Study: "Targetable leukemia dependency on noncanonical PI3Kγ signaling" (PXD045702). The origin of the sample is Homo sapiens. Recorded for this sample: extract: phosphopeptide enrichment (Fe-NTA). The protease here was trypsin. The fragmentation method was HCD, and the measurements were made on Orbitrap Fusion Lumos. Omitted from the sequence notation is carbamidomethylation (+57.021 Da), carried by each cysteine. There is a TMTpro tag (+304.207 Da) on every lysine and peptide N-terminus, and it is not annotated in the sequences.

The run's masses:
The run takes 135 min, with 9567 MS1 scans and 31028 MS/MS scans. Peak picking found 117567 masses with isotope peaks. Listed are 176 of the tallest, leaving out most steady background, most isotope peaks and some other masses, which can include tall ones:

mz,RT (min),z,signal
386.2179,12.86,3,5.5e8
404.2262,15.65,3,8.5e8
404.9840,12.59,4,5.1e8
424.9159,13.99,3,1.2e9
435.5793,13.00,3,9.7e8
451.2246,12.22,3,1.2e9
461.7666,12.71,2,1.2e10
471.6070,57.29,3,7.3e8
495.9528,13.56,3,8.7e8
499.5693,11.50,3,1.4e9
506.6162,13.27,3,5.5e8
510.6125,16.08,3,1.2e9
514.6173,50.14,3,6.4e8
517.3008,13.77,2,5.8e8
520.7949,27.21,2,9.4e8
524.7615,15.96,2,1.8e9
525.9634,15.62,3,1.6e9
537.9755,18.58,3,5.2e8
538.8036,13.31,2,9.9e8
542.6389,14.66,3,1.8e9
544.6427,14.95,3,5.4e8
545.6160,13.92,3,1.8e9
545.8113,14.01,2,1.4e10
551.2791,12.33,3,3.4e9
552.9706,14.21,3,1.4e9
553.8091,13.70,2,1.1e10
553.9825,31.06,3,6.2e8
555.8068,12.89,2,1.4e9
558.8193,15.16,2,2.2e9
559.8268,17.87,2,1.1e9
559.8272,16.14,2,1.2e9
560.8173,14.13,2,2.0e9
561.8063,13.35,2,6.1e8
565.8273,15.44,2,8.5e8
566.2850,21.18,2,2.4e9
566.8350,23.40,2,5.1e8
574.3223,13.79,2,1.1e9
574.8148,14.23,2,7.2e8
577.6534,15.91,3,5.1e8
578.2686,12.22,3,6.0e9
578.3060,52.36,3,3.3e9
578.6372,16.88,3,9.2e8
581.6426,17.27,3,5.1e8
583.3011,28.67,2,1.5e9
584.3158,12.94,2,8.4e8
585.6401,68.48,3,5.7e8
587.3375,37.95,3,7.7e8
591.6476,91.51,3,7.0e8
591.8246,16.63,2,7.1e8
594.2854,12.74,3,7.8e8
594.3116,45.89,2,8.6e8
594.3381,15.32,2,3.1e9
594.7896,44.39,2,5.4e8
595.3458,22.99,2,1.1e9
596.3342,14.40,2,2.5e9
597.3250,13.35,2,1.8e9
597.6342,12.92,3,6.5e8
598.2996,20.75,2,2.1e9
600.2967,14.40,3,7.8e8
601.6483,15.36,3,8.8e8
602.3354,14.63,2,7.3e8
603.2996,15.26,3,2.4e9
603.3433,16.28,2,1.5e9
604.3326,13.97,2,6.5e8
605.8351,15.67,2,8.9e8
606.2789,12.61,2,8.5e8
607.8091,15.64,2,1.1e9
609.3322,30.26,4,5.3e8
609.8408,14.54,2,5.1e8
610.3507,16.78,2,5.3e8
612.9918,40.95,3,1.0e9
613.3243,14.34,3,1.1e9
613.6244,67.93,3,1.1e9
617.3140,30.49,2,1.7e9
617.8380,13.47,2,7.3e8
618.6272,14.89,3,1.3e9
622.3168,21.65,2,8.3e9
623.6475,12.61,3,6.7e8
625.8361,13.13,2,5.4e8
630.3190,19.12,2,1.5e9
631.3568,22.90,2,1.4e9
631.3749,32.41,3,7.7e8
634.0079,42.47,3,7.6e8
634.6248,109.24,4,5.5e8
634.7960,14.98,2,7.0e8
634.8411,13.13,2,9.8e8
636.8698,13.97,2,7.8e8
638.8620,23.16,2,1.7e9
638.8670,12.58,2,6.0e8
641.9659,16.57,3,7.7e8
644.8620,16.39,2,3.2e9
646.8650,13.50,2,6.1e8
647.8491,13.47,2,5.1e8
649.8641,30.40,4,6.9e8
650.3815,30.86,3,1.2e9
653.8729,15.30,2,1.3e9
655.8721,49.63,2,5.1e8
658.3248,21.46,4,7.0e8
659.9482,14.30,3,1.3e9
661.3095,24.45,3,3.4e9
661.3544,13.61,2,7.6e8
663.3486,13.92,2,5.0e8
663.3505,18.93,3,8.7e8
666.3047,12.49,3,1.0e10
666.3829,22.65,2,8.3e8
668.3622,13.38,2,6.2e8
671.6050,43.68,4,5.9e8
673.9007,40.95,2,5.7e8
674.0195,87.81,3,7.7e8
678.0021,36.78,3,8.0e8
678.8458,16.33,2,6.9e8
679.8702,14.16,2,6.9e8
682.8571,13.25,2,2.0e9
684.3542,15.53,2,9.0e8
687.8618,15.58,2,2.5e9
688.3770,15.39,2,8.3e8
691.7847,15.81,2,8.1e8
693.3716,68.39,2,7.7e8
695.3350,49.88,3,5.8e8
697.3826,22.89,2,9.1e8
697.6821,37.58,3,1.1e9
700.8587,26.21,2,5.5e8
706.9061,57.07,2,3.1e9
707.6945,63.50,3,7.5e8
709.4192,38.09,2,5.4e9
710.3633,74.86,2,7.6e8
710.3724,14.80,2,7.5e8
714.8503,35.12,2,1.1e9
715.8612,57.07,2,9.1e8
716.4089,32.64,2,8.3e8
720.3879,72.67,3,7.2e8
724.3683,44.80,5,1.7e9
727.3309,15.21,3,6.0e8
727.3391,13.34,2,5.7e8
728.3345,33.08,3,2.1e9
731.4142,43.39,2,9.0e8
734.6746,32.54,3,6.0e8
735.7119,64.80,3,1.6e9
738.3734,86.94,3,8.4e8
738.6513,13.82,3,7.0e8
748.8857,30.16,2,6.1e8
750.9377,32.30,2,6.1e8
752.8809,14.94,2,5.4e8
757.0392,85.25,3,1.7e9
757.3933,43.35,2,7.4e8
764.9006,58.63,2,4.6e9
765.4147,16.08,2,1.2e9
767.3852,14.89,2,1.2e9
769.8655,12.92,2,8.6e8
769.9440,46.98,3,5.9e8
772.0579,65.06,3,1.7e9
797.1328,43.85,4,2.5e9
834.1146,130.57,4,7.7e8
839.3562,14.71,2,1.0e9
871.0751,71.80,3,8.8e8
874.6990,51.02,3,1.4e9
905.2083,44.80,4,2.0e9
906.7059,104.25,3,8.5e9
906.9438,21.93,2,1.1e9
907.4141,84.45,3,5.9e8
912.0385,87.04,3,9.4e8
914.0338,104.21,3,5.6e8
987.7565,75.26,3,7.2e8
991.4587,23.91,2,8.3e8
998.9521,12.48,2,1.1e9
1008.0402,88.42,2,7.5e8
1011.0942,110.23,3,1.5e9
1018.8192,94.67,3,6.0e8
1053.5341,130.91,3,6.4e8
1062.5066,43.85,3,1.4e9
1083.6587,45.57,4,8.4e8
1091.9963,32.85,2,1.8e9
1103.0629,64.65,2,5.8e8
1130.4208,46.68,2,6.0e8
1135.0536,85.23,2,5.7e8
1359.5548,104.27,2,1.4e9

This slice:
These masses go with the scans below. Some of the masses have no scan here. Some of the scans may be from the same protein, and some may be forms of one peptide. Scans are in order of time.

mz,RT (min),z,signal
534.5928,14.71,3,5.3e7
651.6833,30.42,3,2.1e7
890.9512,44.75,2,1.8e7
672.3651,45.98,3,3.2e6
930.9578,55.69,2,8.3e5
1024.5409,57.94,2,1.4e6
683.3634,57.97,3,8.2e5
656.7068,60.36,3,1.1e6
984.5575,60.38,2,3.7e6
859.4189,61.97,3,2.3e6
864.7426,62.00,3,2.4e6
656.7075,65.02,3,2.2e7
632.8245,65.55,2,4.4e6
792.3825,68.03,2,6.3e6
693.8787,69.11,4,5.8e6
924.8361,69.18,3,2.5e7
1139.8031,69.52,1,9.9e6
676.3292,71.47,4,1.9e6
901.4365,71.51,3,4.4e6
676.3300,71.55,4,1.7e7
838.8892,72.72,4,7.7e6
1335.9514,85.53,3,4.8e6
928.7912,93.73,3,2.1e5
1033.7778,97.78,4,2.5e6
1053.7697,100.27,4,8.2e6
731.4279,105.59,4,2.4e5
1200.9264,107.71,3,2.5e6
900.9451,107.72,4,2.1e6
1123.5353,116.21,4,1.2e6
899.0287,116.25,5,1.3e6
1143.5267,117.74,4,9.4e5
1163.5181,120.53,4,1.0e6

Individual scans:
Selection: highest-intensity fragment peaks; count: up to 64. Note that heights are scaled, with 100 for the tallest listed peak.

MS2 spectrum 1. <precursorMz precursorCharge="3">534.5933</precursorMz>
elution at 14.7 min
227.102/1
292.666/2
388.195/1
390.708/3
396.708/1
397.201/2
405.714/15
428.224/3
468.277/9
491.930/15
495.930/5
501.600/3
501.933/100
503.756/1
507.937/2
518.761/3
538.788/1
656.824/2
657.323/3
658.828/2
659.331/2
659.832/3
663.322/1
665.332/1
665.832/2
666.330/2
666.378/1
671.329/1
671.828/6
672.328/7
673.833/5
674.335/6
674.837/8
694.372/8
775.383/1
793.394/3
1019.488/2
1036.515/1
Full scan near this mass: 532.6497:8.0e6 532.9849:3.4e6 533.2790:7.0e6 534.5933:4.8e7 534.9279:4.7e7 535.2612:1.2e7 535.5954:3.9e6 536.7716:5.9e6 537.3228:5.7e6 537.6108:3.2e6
Fragment ions: b1 468.277; b3 694.372; b6++ 538.788; y4-H3PO4 428.224; y5-H3PO4++ 292.666; y7-H3PO4++ 405.714; y9-H3PO4 1036.515; y9-H3PO4++ 518.761; b9-H3PO4++ 665.332; a3 666.378; precursor-H3PO4+++ 501.933; int. PE 227.102; b9-H3PO4++ iso1 665.832; b9-H3PO4++ iso2 666.330
Leading candidate: YPEPERPSS(+79.97)R (weak, 55%); or YPEPERPS(+79.97)SR (weak, 45%)
From: Protein transport protein Sec16A (SEC16A, O15027)

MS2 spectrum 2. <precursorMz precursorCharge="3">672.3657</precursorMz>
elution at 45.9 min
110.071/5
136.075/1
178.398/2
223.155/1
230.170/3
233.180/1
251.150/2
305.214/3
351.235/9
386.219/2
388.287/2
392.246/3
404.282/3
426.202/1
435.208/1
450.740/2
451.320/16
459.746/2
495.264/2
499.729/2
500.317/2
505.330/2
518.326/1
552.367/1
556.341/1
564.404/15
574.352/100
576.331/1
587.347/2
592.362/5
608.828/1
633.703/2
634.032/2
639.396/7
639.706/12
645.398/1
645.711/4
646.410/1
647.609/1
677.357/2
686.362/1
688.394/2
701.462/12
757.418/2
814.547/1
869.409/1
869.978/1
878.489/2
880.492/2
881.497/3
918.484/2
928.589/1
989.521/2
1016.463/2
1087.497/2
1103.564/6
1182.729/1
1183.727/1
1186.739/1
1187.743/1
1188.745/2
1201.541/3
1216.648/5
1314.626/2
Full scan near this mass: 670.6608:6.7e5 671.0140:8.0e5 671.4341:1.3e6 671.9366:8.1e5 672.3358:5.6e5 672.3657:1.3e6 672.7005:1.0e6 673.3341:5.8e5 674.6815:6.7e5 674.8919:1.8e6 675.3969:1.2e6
Fragment ions: y1 451.320; y2 564.404; y3 701.462; y3++ 351.235; y4 814.547; y5 928.589; y6++ 500.317; b1 404.282; b2 518.326; b6 1016.463; b7 1087.497; b8 1201.541; b9 1314.626; y11-H3PO4++ 757.418; b3-H3PO4 587.347; b4-H3PO4 688.394; b5-H2O 869.409; b6-H3PO4 918.484; b7-H3PO4 989.521; b8-H3PO4 1103.564; b9-H3PO4 1216.648; b10-H3PO4++ 677.357; precursor-H3PO4+++ 639.706; Imm-H 110.071; whole tag 305.214
Leading candidate: VNS(+79.97)TTEANIHLK (strong, 85%); or VNST(+79.97)TEANIHLK (very weak, 10%)
From: Protein moonraker (KIAA0753, Q2KHM9)

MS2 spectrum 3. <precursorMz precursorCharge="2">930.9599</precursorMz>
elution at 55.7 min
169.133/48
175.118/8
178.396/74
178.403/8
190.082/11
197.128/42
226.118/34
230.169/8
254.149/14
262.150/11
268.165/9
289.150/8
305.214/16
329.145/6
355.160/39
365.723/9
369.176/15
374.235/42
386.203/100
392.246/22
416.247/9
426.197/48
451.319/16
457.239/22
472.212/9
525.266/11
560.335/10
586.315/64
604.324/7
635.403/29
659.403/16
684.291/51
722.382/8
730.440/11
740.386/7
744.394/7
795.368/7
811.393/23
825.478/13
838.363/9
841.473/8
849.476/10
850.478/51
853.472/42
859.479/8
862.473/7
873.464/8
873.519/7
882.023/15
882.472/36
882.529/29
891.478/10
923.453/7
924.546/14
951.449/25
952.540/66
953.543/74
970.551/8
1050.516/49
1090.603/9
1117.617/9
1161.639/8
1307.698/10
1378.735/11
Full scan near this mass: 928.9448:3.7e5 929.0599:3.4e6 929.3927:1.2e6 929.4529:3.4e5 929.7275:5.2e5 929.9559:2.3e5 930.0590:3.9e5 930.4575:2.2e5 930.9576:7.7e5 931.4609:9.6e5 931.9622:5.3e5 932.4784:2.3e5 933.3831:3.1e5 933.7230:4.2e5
Fragment ions: y2 190.082; y3 289.150; y4 386.203; y5 457.239; y8 811.393; b1 472.212; b3 684.291; b5 838.363; b6 951.449; b7 1050.516; y4-NH3 369.176; b3-H3PO4 586.315; b5-H3PO4 740.386; b6-H3PO4 853.472; b7-H3PO4 952.540; a6 923.453; int. PVG 254.149; int. PGI 268.165; int. QEA 329.145; int. PQE 355.160; int. PQEA 426.197; whole tag 305.214; b7-H3PO4 iso1 953.543
Leading candidate: S(+79.97)PDPGIVPQEAPVGN (very strong, 99%)
From: Protein transport protein Sec16A (SEC16A, O15027)

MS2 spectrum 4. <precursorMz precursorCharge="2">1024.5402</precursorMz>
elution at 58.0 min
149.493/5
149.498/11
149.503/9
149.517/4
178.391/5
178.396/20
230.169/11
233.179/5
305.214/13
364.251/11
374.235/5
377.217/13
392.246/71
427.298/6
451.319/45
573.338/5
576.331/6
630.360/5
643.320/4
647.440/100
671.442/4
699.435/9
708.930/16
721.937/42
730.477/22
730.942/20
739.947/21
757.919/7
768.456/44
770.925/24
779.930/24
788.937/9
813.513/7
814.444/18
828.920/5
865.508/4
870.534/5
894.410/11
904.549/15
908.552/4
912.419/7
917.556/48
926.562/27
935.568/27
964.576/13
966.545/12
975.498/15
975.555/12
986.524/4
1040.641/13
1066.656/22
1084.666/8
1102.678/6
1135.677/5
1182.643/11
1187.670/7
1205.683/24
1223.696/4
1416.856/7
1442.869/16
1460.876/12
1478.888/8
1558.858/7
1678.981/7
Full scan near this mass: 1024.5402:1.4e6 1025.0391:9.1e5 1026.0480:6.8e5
Fragment ions: y1 451.319; y3 647.440; y6 986.524; y8 1182.643; y12++ 828.920; b1 392.246; b4 699.435; y4-H3PO4 730.477; y8-H3PO4 1084.666; y12-H3PO4 1558.858; y12-H3PO4++ 779.930; b5-H3PO4 768.456; b6-H3PO4 865.508; b7-H3PO4 964.576; a1 364.251; a4 671.442; precursor-H3PO4++ 975.555; whole tag 305.214
Leading candidate: SPPLS(+79.97)PVGTT(+79.97)PVK (very strong, 98%)
From: Ashwin (C2orf49, Q9BVC5)

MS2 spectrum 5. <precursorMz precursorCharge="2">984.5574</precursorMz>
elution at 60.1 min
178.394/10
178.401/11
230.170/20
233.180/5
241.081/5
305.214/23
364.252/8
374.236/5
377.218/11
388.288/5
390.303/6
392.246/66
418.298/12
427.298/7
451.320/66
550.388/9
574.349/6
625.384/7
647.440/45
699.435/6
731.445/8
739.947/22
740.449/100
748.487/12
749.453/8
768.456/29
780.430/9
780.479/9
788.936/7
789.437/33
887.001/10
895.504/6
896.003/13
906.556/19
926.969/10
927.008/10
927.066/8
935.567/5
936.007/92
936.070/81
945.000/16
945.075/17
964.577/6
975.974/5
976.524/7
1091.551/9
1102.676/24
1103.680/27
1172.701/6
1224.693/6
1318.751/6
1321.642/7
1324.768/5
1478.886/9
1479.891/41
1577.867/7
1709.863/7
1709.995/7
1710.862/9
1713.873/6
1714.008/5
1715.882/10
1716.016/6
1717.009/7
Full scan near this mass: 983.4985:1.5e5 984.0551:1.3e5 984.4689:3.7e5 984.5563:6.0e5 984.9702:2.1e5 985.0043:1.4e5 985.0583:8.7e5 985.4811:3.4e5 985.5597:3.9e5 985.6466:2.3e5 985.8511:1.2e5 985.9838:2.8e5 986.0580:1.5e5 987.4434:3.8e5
Against scan 4, this peptide measures about 79.97 Da lighter. The peaks in common include that scan's b1, b4, y1 and y3. Shifted by that mass, divided by the ion's charge: that scan's y6 to 906.556, y8 to 1102.676, y12++ to 788.936.
Fragment ions: y1 451.320; y2 550.388; y3 647.440; y4 748.487; y6 906.556; y8 1102.676; y12++ 788.936; b1 392.246; b4 699.435; y12-H3PO4 1478.886; y12-H3PO4++ 739.947; y12-NH3++ 780.430; b5-H3PO4 768.456; b7-H3PO4 964.577; a1 364.252; precursor-H3PO4++ 935.567; whole tag 305.214; y8 iso1 1103.680
Leading candidate: SPPLS(+79.97)PVGTTPVK (very strong, 99%)
From: Ashwin (C2orf49, Q9BVC5)

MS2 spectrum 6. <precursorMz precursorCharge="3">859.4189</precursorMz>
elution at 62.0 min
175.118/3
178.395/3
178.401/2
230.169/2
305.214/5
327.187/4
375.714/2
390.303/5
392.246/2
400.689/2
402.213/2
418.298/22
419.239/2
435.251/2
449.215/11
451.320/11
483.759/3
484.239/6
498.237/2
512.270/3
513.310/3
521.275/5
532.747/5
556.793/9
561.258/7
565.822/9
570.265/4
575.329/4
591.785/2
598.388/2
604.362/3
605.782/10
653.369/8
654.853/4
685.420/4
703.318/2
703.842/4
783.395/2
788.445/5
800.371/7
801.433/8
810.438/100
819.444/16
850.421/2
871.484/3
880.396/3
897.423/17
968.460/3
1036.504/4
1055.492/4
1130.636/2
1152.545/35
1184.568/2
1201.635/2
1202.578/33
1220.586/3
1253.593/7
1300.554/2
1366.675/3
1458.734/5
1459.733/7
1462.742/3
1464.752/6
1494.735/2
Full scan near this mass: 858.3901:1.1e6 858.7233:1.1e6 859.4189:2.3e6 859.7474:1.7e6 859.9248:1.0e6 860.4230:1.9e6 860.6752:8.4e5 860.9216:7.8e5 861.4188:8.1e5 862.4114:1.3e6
Fragment ions: y1 175.118; y6 703.318; y7 800.371; y7++ 400.689; y8 897.423; y8++ 449.215; y9 968.460; y10 1055.492; y11 1152.545; y12 1253.593; y13 1366.675; y15 1494.735; b2 513.310; b6++ 498.237; b8++ 570.265; b9++ 605.782; y8-NH3 880.396; b4-H3PO4 653.369; b4-H3PO4++ 327.187; b5-H3PO4++ 375.714; b7-H2O++ 532.747; b8-H3PO4++ 521.275; b8-H2O++ 561.258; b9-H3PO4++ 556.793; b11-H2O++ 703.842; whole tag 305.214
Leading candidate: AHAS(+79.97)PFSGALTPSAPPGPEMNR (strong, 90%)
From: Protein transport protein Sec16A (SEC16A, O15027)

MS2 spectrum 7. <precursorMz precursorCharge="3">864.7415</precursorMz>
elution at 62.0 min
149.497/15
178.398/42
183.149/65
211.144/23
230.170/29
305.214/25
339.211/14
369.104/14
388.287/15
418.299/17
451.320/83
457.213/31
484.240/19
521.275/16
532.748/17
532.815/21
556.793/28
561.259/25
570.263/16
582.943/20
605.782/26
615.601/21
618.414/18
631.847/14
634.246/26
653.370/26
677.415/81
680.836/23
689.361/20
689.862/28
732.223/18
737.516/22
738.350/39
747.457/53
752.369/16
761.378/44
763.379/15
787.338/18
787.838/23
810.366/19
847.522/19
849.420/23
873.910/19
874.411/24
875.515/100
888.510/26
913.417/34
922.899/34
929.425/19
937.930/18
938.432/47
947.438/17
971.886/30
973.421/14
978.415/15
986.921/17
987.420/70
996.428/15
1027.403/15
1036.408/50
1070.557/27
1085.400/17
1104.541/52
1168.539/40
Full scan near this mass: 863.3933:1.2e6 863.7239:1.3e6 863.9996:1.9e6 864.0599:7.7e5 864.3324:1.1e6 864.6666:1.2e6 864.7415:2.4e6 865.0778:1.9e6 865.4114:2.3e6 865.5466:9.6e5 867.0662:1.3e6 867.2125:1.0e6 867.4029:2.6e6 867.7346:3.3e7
Fragment ions: y8 913.417; y8++ 457.213; y11 1168.539; b8++ 570.263; b9++ 605.782; b12++ 761.378; y8-CH4SO 849.420; y11-CH4SO 1104.541; y19-NH3++ 996.428; b4-H3PO4 653.370; b7-H2O++ 532.748; b8-H3PO4++ 521.275; b8-H2O++ 561.259; b9-H3PO4++ 556.793; b12-H2O++ 752.369; whole tag 305.214
Leading candidate: AHAS(+79.97)PFSGALTPSAPPGPEM(+15.99)NR (strong, 85%)
From: Protein transport protein Sec16A (SEC16A, O15027)

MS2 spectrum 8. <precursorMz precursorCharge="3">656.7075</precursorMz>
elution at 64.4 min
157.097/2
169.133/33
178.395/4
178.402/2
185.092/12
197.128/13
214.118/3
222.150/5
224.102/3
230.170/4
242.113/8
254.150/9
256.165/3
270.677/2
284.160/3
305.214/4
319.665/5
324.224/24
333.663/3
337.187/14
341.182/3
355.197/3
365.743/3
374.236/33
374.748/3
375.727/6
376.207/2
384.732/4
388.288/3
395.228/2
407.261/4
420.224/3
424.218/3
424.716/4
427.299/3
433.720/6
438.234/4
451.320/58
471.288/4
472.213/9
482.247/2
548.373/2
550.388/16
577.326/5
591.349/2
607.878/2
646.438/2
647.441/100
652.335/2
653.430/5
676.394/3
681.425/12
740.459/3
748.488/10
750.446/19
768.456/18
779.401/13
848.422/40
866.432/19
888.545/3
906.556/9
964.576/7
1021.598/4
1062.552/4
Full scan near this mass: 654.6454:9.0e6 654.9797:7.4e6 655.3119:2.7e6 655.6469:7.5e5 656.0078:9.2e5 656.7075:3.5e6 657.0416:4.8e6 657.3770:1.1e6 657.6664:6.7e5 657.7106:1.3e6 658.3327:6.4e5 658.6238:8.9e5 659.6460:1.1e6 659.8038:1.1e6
The same neutral mass as scan 5, in a different charge state, but 4 min later. A modification may sit on another residue here, which would move the fragments between the two sites. The peaks in common include scan 5's y1, y2, y3, y4 and y6.
Fragment ions: y1 451.320; y2 550.388; y3 647.441; y3++ 324.224; y4 748.488; y4++ 374.748; y6 906.556; b1 472.213; b4 779.401; b5 866.432; b7 1062.552; y4-H2O++ 365.743; y6-H2O 888.545; b2-H3PO4 471.288; b4-H3PO4 681.425; b5-H3PO4 768.456; b5-H2O 848.422; b7-H3PO4 964.576; b8-H3PO4 1021.598; int. VG 157.097; int. PV-CO 169.133; int. SP 185.092; int. PV 197.128; int. PVG 254.150; int. SPV 284.160; int. SPVG 341.182; int. PVGT 355.197; int. PPLS 395.228; int. PPLSPV 591.349; whole tag 305.214
Leading candidate: S(+79.97)PPLSPVGTTPVK (very strong, 99%)
From: Ashwin (C2orf49, Q9BVC5)

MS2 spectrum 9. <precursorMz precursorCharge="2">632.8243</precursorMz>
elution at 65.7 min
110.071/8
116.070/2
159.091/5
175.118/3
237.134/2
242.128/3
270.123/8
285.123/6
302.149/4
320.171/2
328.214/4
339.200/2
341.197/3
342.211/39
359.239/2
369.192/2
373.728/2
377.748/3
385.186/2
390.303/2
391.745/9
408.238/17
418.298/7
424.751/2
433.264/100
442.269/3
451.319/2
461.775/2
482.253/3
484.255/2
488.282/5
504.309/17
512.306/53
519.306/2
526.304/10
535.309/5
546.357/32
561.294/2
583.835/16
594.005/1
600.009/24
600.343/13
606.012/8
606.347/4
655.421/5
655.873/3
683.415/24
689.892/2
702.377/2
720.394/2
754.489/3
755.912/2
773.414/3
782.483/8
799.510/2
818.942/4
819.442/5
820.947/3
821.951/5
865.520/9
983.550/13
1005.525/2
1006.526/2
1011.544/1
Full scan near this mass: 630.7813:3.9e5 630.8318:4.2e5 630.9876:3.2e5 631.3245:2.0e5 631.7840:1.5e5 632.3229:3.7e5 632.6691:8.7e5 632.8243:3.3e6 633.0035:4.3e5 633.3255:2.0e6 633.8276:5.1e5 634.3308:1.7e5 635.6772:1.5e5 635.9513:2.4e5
Fragment ions: y1 116.070; y2 302.149; b1 418.298; b2 546.357; b3 683.415; b4 782.483; b4++ 391.745; b5++ 482.253; y3-H3PO4 385.186; y4-H3PO4 484.255; b5-H3PO4 865.520; b5-H3PO4++ 433.264; b6-H3PO4++ 526.304; a1 390.303; a3 655.421; a4 754.489; precursor-H3PO4++ 583.835; int. HV 237.134; Imm-H 110.071; Imm-W 159.091
Leading candidate: IQHVT(+79.97)WP (very strong, 99%)
From: Ashwin (C2orf49, Q9BVC5)

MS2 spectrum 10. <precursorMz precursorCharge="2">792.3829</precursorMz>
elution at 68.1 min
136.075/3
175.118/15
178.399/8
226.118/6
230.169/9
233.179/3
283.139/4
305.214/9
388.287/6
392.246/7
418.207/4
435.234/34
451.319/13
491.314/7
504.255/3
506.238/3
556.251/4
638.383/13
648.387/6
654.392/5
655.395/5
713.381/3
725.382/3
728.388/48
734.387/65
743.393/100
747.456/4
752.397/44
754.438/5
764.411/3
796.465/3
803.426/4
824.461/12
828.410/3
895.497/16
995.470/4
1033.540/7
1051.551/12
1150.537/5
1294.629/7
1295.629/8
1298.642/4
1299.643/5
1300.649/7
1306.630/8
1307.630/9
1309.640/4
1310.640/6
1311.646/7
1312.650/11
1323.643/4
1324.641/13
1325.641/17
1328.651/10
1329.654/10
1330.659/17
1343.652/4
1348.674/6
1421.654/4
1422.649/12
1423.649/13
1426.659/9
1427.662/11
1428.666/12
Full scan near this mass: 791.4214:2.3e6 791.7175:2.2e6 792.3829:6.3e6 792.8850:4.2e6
Fragment ions: y1 175.118; y3 435.234; b1 392.246; b2 491.314; b3 638.383; b4 824.461; b5 895.497; y3-NH3 418.207; y4-H3PO4 504.255; y8-H3PO4 995.470; b7-H3PO4 1051.551; a4 796.465; precursor-H3PO4++ 743.393; Imm-Y 136.075; whole tag 305.214
Leading candidate: SVFWASS(+79.97)PYR (strong, 95%)
From: Protein transport protein Sec16A (SEC16A, O15027)

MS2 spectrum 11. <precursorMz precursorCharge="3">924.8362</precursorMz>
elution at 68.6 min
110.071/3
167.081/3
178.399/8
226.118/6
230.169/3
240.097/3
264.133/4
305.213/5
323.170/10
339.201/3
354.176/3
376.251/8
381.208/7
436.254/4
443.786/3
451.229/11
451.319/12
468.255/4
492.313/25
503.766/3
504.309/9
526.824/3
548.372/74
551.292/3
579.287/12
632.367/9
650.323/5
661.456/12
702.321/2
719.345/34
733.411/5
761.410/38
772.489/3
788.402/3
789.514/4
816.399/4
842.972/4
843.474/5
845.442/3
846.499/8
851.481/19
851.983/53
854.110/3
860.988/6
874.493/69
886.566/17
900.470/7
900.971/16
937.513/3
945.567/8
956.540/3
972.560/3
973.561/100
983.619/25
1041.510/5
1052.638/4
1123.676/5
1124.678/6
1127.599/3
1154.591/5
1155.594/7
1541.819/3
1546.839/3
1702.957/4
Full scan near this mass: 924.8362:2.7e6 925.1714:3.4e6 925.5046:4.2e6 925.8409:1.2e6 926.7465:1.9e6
Fragment ions: y1 451.319; y2 548.372; y3 661.456; y4 789.514; y5 886.566; y5++ 443.786; y6 983.619; y6++ 492.313; y13++ 900.470; b1 376.251; b2 504.309; b3 632.367; b4 761.410; b5 874.493; b6 973.561; y4-NH3 772.489; y7-H3PO4 1052.638; y7-H3PO4++ 526.824; y8-H3PO4 1123.676; y13-H3PO4++ 851.481; b6-NH3 956.540; a4 733.411; a5 846.499; a6 945.567; int. PQ 226.118; int. PPQ 323.170; int. PQL 339.201; int. PQQ 354.176; int. PPQL 436.254; int. PPQQ 451.229; int. PPQQQ 579.287; int. PPQQQA 650.323; whole tag 305.213; y8-H3PO4 iso1 1124.678
Leading candidate: AQQELVPPQQQAS(+79.97)PPQLPK (very strong, 99%)
From: Protein transport protein Sec16A (SEC16A, O15027)

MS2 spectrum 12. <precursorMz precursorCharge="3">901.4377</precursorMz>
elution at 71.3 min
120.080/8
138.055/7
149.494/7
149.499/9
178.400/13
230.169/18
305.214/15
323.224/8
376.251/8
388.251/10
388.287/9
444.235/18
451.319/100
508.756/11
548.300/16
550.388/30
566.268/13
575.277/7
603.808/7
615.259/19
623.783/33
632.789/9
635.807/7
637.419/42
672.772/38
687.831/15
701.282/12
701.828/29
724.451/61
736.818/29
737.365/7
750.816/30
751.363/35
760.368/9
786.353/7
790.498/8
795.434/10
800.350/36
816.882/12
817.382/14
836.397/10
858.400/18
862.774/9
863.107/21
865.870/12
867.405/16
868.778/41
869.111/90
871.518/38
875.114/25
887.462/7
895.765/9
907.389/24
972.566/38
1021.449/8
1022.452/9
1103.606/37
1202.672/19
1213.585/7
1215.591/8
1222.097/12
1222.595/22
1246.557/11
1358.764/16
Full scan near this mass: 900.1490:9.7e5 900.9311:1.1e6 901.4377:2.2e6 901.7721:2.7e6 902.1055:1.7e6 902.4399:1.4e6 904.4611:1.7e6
Fragment ions: y1 451.319; y2 550.388; y3 637.419; y4 724.451; y5 871.518; y6 972.566; y7 1103.606; y8 1202.672; y10 1358.764; b1 376.251; b3 548.300; b8++ 615.259; b9++ 672.772; b10++ 701.282; b11++ 750.816; b12++ 800.350; b13++ 865.870; b6-H3PO4 887.462; b6-H3PO4++ 444.235; b7-H3PO4++ 508.756; b8-H3PO4++ 566.268; b9-H3PO4 1246.557; b9-H3PO4++ 623.783; b11-H3PO4++ 701.828; b12-H3PO4++ 751.363; b13-H3PO4++ 816.882; b14-H3PO4++ 867.405; b14-H2O++ 907.389; precursor-H3PO4+++ 868.778; precursor-NH3+++ 895.765; Imm-F 120.080; whole tag 305.214; b13-H3PO4++ iso1 817.382; precursor-H3PO4+++ iso1 869.111
Leading candidate: AGDRNS(+79.97)EDDGVVMTFSSVK (very strong, 99%)
From: Protein AATF (AATF, Q9NY61)

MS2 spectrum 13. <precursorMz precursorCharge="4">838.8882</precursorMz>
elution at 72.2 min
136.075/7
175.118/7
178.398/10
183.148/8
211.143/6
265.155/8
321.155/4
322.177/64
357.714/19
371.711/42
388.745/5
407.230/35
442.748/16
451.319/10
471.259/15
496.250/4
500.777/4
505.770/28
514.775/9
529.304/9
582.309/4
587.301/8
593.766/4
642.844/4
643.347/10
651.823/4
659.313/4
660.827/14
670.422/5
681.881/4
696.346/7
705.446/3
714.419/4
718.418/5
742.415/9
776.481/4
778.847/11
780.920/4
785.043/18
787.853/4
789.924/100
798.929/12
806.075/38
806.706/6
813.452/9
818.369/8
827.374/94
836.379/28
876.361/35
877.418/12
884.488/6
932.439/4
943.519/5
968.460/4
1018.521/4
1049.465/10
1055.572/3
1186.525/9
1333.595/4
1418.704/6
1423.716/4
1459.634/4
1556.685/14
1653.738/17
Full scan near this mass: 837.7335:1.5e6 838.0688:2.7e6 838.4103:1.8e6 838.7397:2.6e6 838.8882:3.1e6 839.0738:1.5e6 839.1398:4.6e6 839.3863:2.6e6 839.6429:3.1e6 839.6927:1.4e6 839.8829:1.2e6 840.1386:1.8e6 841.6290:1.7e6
Fragment ions: y1 175.118; y4 496.250; y5 659.313; y7 877.418; y9 1049.465; y10 1186.525; y10++ 593.766; y11 1333.595; y15++ 876.361; b2 529.304; b2++ 265.155; b3 643.347; b3++ 322.177; b4 742.415; b4++ 371.711; b5 813.452; b5++ 407.230; b6 884.488; b6++ 442.748; b7++ 471.259; b8++ 514.775; b10++ 660.827; b11++ 696.346; y2-NH3 321.155; y13-H3PO4 1459.634; y14-H3PO4 1556.685; y14-H3PO4++ 778.847; y15-H3PO4 1653.738; y15-H3PO4++ 827.374; y17-H3PO4++ 932.439; b8-H2O++ 505.770; b9-H2O++ 587.301; b10-H2O++ 651.823; a4 714.419; int. PL-CO 183.148; int. PL 211.143; Imm-Y 136.075
Leading candidate: SHNVAAGSYEAPLPPGS(+79.97)FHGDFAYGTYR (very strong, 99%)
From: Protein transport protein Sec16A (SEC16A, O15027)

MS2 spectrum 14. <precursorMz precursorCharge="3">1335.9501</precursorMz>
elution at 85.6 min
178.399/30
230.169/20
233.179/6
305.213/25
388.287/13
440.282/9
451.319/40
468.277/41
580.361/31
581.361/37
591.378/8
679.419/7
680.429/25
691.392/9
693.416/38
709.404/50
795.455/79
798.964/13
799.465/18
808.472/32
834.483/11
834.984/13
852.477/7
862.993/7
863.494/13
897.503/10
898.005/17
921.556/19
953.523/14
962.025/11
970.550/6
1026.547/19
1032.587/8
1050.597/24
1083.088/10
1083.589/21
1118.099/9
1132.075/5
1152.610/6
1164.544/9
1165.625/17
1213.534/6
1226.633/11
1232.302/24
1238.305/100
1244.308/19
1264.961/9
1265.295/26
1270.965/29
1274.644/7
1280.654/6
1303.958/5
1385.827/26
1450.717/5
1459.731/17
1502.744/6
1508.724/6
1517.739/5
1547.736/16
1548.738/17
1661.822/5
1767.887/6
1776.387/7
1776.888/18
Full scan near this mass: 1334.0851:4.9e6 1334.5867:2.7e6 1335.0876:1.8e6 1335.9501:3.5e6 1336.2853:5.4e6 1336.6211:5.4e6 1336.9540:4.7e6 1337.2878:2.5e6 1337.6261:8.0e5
Fragment ions: y1 451.319; y2 580.361; y3 709.404; y4 808.472; y5 921.556; y6 1050.597; y7 1165.625; y8 1280.654; b1 468.277; b2 581.361; b3 680.429; b4 795.455; b5 852.477; b6 953.523; b7 1385.827; b7++ 693.416; b9++ 798.964; b10++ 834.483; b11++ 862.993; b15++ 1132.075; y3-H2O 691.392; y6-H2O 1032.587; b12-H3PO4++ 897.503; b13-H3PO4++ 962.025; b14-H3PO4++ 1026.547; b15-H3PO4++ 1083.088; a1 440.282; int. GTK 591.378; whole tag 305.213; b9++ iso1 799.465; b10++ iso1 834.984; b11++ iso1 863.494; b12-H3PO4++ iso1 898.005; b15-H3PO4++ iso1 1083.589
Leading candidate: YLVDGTKPNAGS(+79.97)EEIS(+79.97)S(+79.97)EDDELVEEK (very strong, 99%)
From: Protein AATF (AATF, Q9NY61)

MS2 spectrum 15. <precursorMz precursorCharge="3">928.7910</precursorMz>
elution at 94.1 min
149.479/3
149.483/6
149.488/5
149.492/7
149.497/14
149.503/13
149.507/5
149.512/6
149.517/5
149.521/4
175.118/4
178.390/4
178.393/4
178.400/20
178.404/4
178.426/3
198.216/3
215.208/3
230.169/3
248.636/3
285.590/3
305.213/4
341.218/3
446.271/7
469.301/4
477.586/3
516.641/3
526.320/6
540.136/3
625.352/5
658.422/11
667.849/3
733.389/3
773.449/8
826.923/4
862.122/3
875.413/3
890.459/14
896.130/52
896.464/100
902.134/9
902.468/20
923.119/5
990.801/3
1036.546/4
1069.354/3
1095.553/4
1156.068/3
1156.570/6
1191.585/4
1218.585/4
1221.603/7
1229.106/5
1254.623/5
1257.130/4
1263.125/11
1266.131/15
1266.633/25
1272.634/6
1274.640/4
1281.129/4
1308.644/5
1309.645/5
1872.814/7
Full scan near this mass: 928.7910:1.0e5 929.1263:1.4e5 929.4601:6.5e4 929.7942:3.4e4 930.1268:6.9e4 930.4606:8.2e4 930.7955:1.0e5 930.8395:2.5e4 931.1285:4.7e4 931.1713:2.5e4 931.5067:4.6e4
Fragment ions: y1 175.118; y4 446.271; y6 658.422; y7 773.449; y11 1221.603; y12 1308.644; b3++ 469.301; b4++ 526.320; b10++ 875.413; y18-H3PO4++ 1156.068; b6-H3PO4++ 625.352; b8-H3PO4++ 733.389; precursor-H3PO4+++ 896.130; precursor-NH3+++ 923.119; whole tag 305.213; precursor-H3PO4+++ iso1 896.464; y18-H3PO4++ iso1 1156.570; y12 iso1 1309.645
Leading candidate: AKENS(+79.97)EESGEFDDLVSALR (very strong, 98%)
From: Disheveled-associated activator of morphogenesis 1 (DAAM1, Q9Y4D1)

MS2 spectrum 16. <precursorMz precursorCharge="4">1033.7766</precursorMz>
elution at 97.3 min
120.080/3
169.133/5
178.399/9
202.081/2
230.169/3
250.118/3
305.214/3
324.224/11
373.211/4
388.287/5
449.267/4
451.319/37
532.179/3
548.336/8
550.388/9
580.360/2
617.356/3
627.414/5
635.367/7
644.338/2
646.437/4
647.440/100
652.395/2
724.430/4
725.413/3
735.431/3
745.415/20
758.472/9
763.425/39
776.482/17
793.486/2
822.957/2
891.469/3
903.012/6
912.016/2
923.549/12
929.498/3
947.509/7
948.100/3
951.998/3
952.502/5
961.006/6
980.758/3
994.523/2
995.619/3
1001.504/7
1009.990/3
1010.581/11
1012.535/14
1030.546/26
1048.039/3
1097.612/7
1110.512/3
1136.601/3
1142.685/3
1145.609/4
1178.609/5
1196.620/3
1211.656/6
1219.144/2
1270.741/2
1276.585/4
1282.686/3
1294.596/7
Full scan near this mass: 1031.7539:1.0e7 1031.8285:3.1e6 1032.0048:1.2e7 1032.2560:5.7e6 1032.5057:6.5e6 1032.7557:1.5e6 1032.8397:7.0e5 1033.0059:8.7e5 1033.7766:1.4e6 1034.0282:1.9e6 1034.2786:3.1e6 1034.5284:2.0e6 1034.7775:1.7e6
Fragment ions: y1 451.319; y2 550.388; y3 647.440; y3++ 324.224; y4 776.482; y5 923.549; y6 1010.581; y7 1097.612; y8 1211.656; y9 1282.686; b2 449.267; b3 548.336; b4 635.367; b5 763.425; b7 947.509; b13++ 1009.990; y4-H2O 758.472; b4-H2O 617.356; b5-H2O 745.415; b7-H2O 929.498; b8-H3PO4 1030.546; b8-H2O 1110.512; b10-H3PO4 1294.596; b13-H3PO4++ 961.006; a5 735.431; int. NS 202.081; int. PPK 627.414; int. PTGIFQ 644.338; int. PS(+79.97)PPK 891.469; Imm-F 120.080; whole tag 305.214
Leading candidate: GSVSQPST(+79.97)PS(+79.97)PPKPTGIFQTSANSSFEPVK (strong, 90%); or GSVSQPS(+79.97)TPS(+79.97)PPKPTGIFQTSANSSFEPVK (very weak, 5%)
From: Protein transport protein Sec16A (SEC16A, O15027)

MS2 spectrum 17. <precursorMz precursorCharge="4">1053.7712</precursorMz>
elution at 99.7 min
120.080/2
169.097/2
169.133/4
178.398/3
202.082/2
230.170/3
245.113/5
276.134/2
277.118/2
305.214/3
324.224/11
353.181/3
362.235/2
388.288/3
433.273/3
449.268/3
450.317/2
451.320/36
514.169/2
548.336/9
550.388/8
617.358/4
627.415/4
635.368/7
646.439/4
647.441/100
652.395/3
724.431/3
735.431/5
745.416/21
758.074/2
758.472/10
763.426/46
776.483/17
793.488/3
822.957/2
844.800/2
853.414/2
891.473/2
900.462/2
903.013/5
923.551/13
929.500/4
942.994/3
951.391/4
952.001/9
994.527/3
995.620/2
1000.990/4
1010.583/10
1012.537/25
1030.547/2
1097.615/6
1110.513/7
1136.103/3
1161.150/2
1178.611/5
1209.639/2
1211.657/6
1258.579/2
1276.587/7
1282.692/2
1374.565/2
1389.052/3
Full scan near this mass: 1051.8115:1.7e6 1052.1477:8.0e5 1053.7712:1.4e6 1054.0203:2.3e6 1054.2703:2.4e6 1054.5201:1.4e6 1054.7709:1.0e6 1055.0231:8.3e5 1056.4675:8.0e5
Relative to scan 16, this peptide measures about 79.98 Da heavier. Recurring here: scan 16's y3, y3++, y4, y5, y6, y7, y8 and y9.
Fragment ions: y1 451.320; y2 550.388; y3 647.441; y3++ 324.224; y4 776.483; y5 923.551; y6 1010.583; y7 1097.615; y8 1211.657; y9 1282.692; b1 362.235; b2 449.268; b3 548.336; b4 635.368; b5 763.426; y4-H2O 758.472; b4-H2O 617.358; b5-H2O 745.416; b7-H3PO4 929.500; b8-H3PO4 1110.513; b10-H3PO4 1374.565; b13-H3PO4++ 1000.990; a5 735.431; int. NS 202.082; int. FQ 276.134; int. FE 277.118; int. PPK 627.415; Imm-F 120.080; whole tag 305.214
Leading candidate: GSVSQPS(+79.97)T(+79.97)PS(+79.97)PPKPTGIFQTSANSSFEPVK (strong, 90%)
From: Protein transport protein Sec16A (SEC16A, O15027)

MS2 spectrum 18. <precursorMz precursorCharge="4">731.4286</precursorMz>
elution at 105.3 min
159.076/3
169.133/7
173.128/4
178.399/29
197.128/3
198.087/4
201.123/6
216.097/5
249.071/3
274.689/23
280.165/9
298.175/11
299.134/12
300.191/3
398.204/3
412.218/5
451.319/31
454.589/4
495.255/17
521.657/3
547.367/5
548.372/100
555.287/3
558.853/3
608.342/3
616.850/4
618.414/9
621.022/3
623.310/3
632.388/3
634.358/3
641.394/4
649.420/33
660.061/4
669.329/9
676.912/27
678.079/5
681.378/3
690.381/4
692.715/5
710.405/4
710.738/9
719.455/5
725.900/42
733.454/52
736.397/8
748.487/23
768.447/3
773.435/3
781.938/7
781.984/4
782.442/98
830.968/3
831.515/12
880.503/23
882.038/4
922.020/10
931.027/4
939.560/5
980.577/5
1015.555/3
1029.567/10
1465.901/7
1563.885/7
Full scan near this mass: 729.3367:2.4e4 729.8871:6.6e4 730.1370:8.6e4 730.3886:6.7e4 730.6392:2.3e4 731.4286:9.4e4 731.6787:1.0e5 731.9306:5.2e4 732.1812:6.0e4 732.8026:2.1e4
Fragment ions: y1 451.319; y2 548.372; y2++ 274.689; y3 649.420; y4 748.487; b5++ 616.850; b6++ 690.381; b7++ 725.900; b8 1563.885; b8++ 782.442; b9++ 830.968; b10++ 880.503; b11++ 931.027; y3-NH3 632.388; b6-H3PO4++ 641.394; b6-H2O++ 681.378; b7-H3PO4++ 676.912; b8-H3PO4 1465.901; b8-H3PO4++ 733.454; b8-H2O++ 773.435; b9-H3PO4++ 781.984; b10-H3PO4++ 831.515; b11-H3PO4++ 882.038; b11-H2O++ 922.020; b14-H2O++ 1029.567; int. TG 159.076; int. PV-CO 169.133; int. LS-CO 173.128; int. PV 197.128; int. SQ-H2O 198.087; int. LS 201.123; int. SQ 216.097; int. PVT-H2O 280.165; int. PVT 298.175; int. TVV 300.191; int. PVTGG 412.218
Leading candidate: KLSQS(+79.97)FALPVTGGTVVTPK (weak, 50%); or KLS(+79.97)QSFALPVTGGTVVTPK (weak, 45%)
From: RUN domain-containing protein 1 (RUNDC1, Q96C34)

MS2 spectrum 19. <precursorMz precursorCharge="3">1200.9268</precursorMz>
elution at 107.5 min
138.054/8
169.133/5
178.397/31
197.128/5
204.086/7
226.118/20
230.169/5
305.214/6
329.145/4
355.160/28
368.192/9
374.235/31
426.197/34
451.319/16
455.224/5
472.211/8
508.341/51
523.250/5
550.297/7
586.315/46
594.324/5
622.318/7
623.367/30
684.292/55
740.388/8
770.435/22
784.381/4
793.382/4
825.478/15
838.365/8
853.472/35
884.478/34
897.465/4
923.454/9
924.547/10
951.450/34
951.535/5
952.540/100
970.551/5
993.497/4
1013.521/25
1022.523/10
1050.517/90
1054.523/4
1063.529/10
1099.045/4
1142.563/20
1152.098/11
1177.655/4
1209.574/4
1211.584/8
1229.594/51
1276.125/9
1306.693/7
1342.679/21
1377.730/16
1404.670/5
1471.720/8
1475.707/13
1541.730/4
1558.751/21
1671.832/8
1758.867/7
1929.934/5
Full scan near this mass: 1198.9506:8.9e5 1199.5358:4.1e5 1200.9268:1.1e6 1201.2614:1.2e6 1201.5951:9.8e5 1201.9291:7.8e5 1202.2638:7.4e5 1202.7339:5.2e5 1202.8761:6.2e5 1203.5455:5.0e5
Compared with scan 3, this peptide measures about 1739.85 Da heavier. Shared peaks include scan 3's b1, b3, b5, b6 and b7.
Fragment ions: y1 451.319; y2 508.341; y3 623.367; y4 770.435; y5 884.478; y6 1013.521; y7 1142.563; y8 1229.594; y9 1342.679; y10 1471.720; y11 1558.751; y13 1758.867; y17++ 1063.529; y18++ 1099.045; y21++ 1276.125; b1 472.211; b3 684.292; b5 838.365; b6 951.450; b7 1050.517; b10 1404.670; b11 1475.707; b13 1671.832; b16 1929.934; y8-H2O 1211.584; y11-NH3 1541.730; y17-H2O++ 1054.523; b3-H3PO4 586.315; b5-H3PO4 740.388; b6-H3PO4 853.472; b7-H3PO4 952.540; b9-H3PO4 1177.655; b10-H3PO4 1306.693; b11-H3PO4 1377.730; a6 923.454; a7 1022.523; int. VP-CO 169.133; int. VP 197.128; int. PQ 226.118; int. QEA 329.145; int. PQE 355.160; int. PVGN 368.192; int. PQEA 426.197; int. PVGNS 455.224; int. PQEAP 523.250; int. PQEAPV 622.318; whole tag 305.214
Leading candidate: S(+79.97)PDPGIVPQEAPVGNSLSELSEENFDGK (very strong, 99%)
From: Protein transport protein Sec16A (SEC16A, O15027)

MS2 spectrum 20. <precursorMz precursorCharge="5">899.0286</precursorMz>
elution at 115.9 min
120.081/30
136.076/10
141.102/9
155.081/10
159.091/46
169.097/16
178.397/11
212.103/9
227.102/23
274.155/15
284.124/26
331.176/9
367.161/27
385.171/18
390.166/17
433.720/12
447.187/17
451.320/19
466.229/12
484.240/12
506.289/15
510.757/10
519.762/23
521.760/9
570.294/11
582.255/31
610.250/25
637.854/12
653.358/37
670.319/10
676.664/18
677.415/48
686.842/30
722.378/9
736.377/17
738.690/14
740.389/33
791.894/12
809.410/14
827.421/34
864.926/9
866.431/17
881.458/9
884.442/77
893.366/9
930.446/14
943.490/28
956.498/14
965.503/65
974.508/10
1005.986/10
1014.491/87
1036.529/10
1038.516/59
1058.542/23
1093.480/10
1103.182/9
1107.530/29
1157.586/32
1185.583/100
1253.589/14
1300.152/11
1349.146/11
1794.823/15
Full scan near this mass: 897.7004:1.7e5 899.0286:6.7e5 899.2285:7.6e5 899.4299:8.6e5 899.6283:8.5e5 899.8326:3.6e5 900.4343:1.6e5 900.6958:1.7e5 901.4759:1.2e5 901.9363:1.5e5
Fragment ions: y1 451.320; y3 677.415; y6++ 521.760; y9++ 686.842; y10++ 736.377; y12++ 864.926; y13++ 930.446; y15++ 1014.491; y15+++ 676.664; y16++ 1107.530; y16+++ 738.690; y21++ 1349.146; b2 506.289; b3 653.358; b4 740.389; b5 827.421; b6 884.442; b8 1038.516; b9 1185.583; b14 1794.823; y9-H3PO4++ 637.854; y11-NH3++ 791.894; y13-H3PO4++ 881.458; y15-H3PO4++ 965.503; y15-NH3++ 1005.986; y16-H3PO4++ 1058.542; y21-H3PO4++ 1300.152; b4-H2O 722.378; b5-H2O 809.410; b6-H2O 866.431; a9 1157.586; int. PA-CO 141.102; int. GP 155.081; int. PA 169.097; int. GPG 212.103; int. PE 227.102; int. PAD 284.124; int. PADT 385.171; int. PEY 390.166; int. PEYG 447.187; int. PADTV 484.240; int. PEYGY 610.250; int. PADTVW 670.319; Imm-F 120.081; Imm-Y 136.076; Imm-W 159.091
Leading candidate: SNFSSGPGFPEYGYPADTVWPAMEQVSSRPTS(+79.97)PEK (strong, 85%); or SNFSSGPGFPEYGYPADTVWPAMEQVSSRPT(+79.97)SPEK (very weak, 5%)
From: Protein transport protein Sec16A (SEC16A, O15027)

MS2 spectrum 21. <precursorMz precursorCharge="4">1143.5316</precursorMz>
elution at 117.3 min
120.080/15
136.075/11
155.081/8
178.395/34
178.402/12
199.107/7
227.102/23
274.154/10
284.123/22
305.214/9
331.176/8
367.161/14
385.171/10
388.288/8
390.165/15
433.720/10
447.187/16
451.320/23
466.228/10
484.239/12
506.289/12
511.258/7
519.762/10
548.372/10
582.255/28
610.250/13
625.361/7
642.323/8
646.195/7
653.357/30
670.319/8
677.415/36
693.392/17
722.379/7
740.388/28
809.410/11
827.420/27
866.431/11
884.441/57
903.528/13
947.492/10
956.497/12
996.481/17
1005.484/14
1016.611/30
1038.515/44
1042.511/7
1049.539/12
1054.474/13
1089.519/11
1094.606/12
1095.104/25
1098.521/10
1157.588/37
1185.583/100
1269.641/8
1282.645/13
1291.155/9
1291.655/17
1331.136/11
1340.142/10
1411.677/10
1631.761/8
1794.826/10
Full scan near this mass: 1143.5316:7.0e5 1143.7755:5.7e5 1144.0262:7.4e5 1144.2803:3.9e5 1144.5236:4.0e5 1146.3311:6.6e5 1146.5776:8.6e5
Fragment ions: y1 451.320; y3 677.415; y6 1042.511; y15++ 1054.474; b2 506.289; b3 653.357; b4 740.388; b5 827.420; b6 884.441; b8 1038.515; b9 1185.583; b10 1282.645; b11 1411.677; b13 1631.761; b14 1794.826; y15-H3PO4++ 1005.484; y16-H3PO4++ 1098.521; y21-H3PO4++ 1340.142; b4-H2O 722.379; b5-H2O 809.410; b6-H2O 866.431; a3 625.361; a9 1157.588; int. GP 155.081; int. PT 199.107; int. PE 227.102; int. PAD 284.123; int. PADT 385.171; int. PEY 390.165; int. PEYG 447.187; int. PADTV 484.239; int. PEYGY 610.250; int. PADTVW 670.319; Imm-F 120.080; Imm-Y 136.075; whole tag 305.214
Leading candidate: SNFSSGPGFPEYGYPADTVWPAMEQVSS(+79.97)RPTS(+79.97)PEK (weak, 40%); or SNFSSGPGFPEYGYPADTVWPAMEQVS(+79.97)SRPTS(+79.97)PEK (weak, 40%)
From: Protein transport protein Sec16A (SEC16A, O15027), if the peptide is right

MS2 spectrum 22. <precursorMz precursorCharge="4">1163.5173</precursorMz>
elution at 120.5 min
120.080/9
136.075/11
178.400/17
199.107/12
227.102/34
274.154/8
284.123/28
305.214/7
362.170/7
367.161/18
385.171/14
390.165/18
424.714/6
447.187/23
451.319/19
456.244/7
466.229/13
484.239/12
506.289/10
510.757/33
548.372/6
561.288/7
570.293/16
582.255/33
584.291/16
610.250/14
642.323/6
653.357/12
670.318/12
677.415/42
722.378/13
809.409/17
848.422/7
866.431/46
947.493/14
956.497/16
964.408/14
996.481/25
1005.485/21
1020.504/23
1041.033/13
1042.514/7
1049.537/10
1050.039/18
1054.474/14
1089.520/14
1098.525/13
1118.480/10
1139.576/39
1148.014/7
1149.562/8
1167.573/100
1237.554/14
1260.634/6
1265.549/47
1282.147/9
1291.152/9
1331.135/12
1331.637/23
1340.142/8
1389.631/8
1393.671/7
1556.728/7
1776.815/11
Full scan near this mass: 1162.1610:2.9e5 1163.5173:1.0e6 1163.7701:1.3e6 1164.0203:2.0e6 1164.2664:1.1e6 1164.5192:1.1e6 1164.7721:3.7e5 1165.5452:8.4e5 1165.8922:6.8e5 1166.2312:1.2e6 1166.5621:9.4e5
Fragment ions: y1 451.319; y3 677.415; y6 1042.514; y15++ 1054.474; b2 506.289; b3 653.357; b6 964.408; b8 1118.480; b9 1265.549; y15-H3PO4++ 1005.485; y16-H3PO4++ 1098.525; y21-H3PO4++ 1340.142; b4-H3PO4 722.378; b5-H3PO4 809.409; b6-H3PO4 866.431; b8-H3PO4 1020.504; b9-H3PO4 1167.573; b11-H3PO4 1393.671; b12-H3PO4 1556.728; b14-H3PO4 1776.815; a9 1237.554; int. PT 199.107; int. PE 227.102; int. PAD 284.123; int. PADT 385.171; int. PEY 390.165; int. PEYG 447.187; int. PADTV 484.239; int. PEYGY 610.250; int. PADTVW 670.318; Imm-F 120.080; Imm-Y 136.075; whole tag 305.214
Leading candidate: SNFS(+79.97)SGPGFPEYGYPADTVWPAMEQVSS(+79.97)RPTS(+79.97)PEK (very weak, 35%); or SNFS(+79.97)SGPGFPEYGYPADTVWPAMEQVS(+79.97)SRPTS(+79.97)PEK (very weak, 30%); or SNFSS(+79.97)GPGFPEYGYPADTVWPAMEQVSS(+79.97)RPTS(+79.97)PEK (very weak, 10%); or SNFSS(+79.97)GPGFPEYGYPADTVWPAMEQVS(+79.97)SRPTS(+79.97)PEK (very weak, 10%)
From: Protein transport protein Sec16A (SEC16A, O15027), if the peptide is right

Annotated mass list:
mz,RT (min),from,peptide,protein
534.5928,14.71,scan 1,YPEPERPSS(+79.97)R (site uncertain),SEC16A
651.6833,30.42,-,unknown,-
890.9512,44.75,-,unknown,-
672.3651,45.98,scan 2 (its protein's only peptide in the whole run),VNS(+79.97)TTEANIHLK (site uncertain),KIAA0753 (rests on one peptide)
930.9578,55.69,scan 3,S(+79.97)PDPGIVPQEAPVGN,SEC16A
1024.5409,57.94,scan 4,SPPLS(+79.97)PVGTT(+79.97)PVK,C2orf49
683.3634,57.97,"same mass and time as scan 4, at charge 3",SPPLS(+79.97)PVGTT(+79.97)PVK,C2orf49
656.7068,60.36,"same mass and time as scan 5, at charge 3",SPPLS(+79.97)PVGTTPVK,C2orf49
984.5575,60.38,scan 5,SPPLS(+79.97)PVGTTPVK,C2orf49
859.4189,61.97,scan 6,AHAS(+79.97)PFSGALTPSAPPGPEMNR,SEC16A
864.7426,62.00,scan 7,AHAS(+79.97)PFSGALTPSAPPGPEM(+15.99)NR,SEC16A
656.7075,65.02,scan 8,S(+79.97)PPLSPVGTTPVK,C2orf49
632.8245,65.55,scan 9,IQHVT(+79.97)WP,C2orf49
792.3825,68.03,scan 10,SVFWASS(+79.97)PYR,SEC16A
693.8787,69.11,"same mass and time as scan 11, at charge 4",AQQELVPPQQQAS(+79.97)PPQLPK,SEC16A
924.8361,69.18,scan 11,AQQELVPPQQQAS(+79.97)PPQLPK,SEC16A
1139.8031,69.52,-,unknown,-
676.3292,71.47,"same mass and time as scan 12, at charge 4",AGDRNS(+79.97)EDDGVVMTFSSVK,AATF
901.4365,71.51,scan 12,AGDRNS(+79.97)EDDGVVMTFSSVK,AATF
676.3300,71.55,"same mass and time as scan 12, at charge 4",AGDRNS(+79.97)EDDGVVMTFSSVK,AATF
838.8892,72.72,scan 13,SHNVAAGSYEAPLPPGS(+79.97)FHGDFAYGTYR,SEC16A
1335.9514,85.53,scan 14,YLVDGTKPNAGS(+79.97)EEIS(+79.97)S(+79.97)EDDELVEEK,AATF
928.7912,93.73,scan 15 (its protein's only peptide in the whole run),AKENS(+79.97)EESGEFDDLVSALR,DAAM1 (rests on one peptide)
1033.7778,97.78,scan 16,GSVSQPST(+79.97)PS(+79.97)PPKPTGIFQTSANSSFEPVK (site uncertain),SEC16A
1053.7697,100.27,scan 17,GSVSQPS(+79.97)T(+79.97)PS(+79.97)PPKPTGIFQTSANSSFEPVK,SEC16A
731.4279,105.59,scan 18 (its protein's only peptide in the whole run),KLSQS(+79.97)FALPVTGGTVVTPK (site uncertain),RUNDC1 (rests on one peptide)
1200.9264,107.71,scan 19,S(+79.97)PDPGIVPQEAPVGNSLSELSEENFDGK,SEC16A
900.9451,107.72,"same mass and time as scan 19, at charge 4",S(+79.97)PDPGIVPQEAPVGNSLSELSEENFDGK,SEC16A
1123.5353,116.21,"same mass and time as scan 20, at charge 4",SNFSSGPGFPEYGYPADTVWPAMEQVSSRPTS(+79.97)PEK (site uncertain),SEC16A
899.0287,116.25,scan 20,SNFSSGPGFPEYGYPADTVWPAMEQVSSRPTS(+79.97)PEK (site uncertain),SEC16A
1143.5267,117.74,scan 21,SNFSSGPGFPEYGYPADTVWPAMEQVSS(+79.97)RPTS(+79.97)PEK (only a guess),"SEC16A, if the peptide is right"
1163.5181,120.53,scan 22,SNFS(+79.97)SGPGFPEYGYPADTVWPAMEQVSS(+79.97)RPTS(+79.97)PEK (only a guess),"SEC16A, if the peptide is right"

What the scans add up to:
- Scans 1, 3, 6, 7, 10, 11, 13, 16, 17, 19 and 20: 9 peptides of Protein transport protein Sec16A (SEC16A, O15027). These scans cover residues 23-32, 119-140, 586-615, 1057-1075, 1215-1224, 1382-1444 and 2022-2049 of its 2357 residues. Scans 21 and 22 may belong here too.
- Scans 4, 5, 8 and 9: 2 peptides of Ashwin (C2orf49, Q9BVC5). These scans cover residues 189-201 and 226-232 of its 232 residues.
- Scans 12 and 14: 2 peptides of Protein AATF (AATF, Q9NY61). These scans cover residues 198-216 and 305-330 of its 560 residues.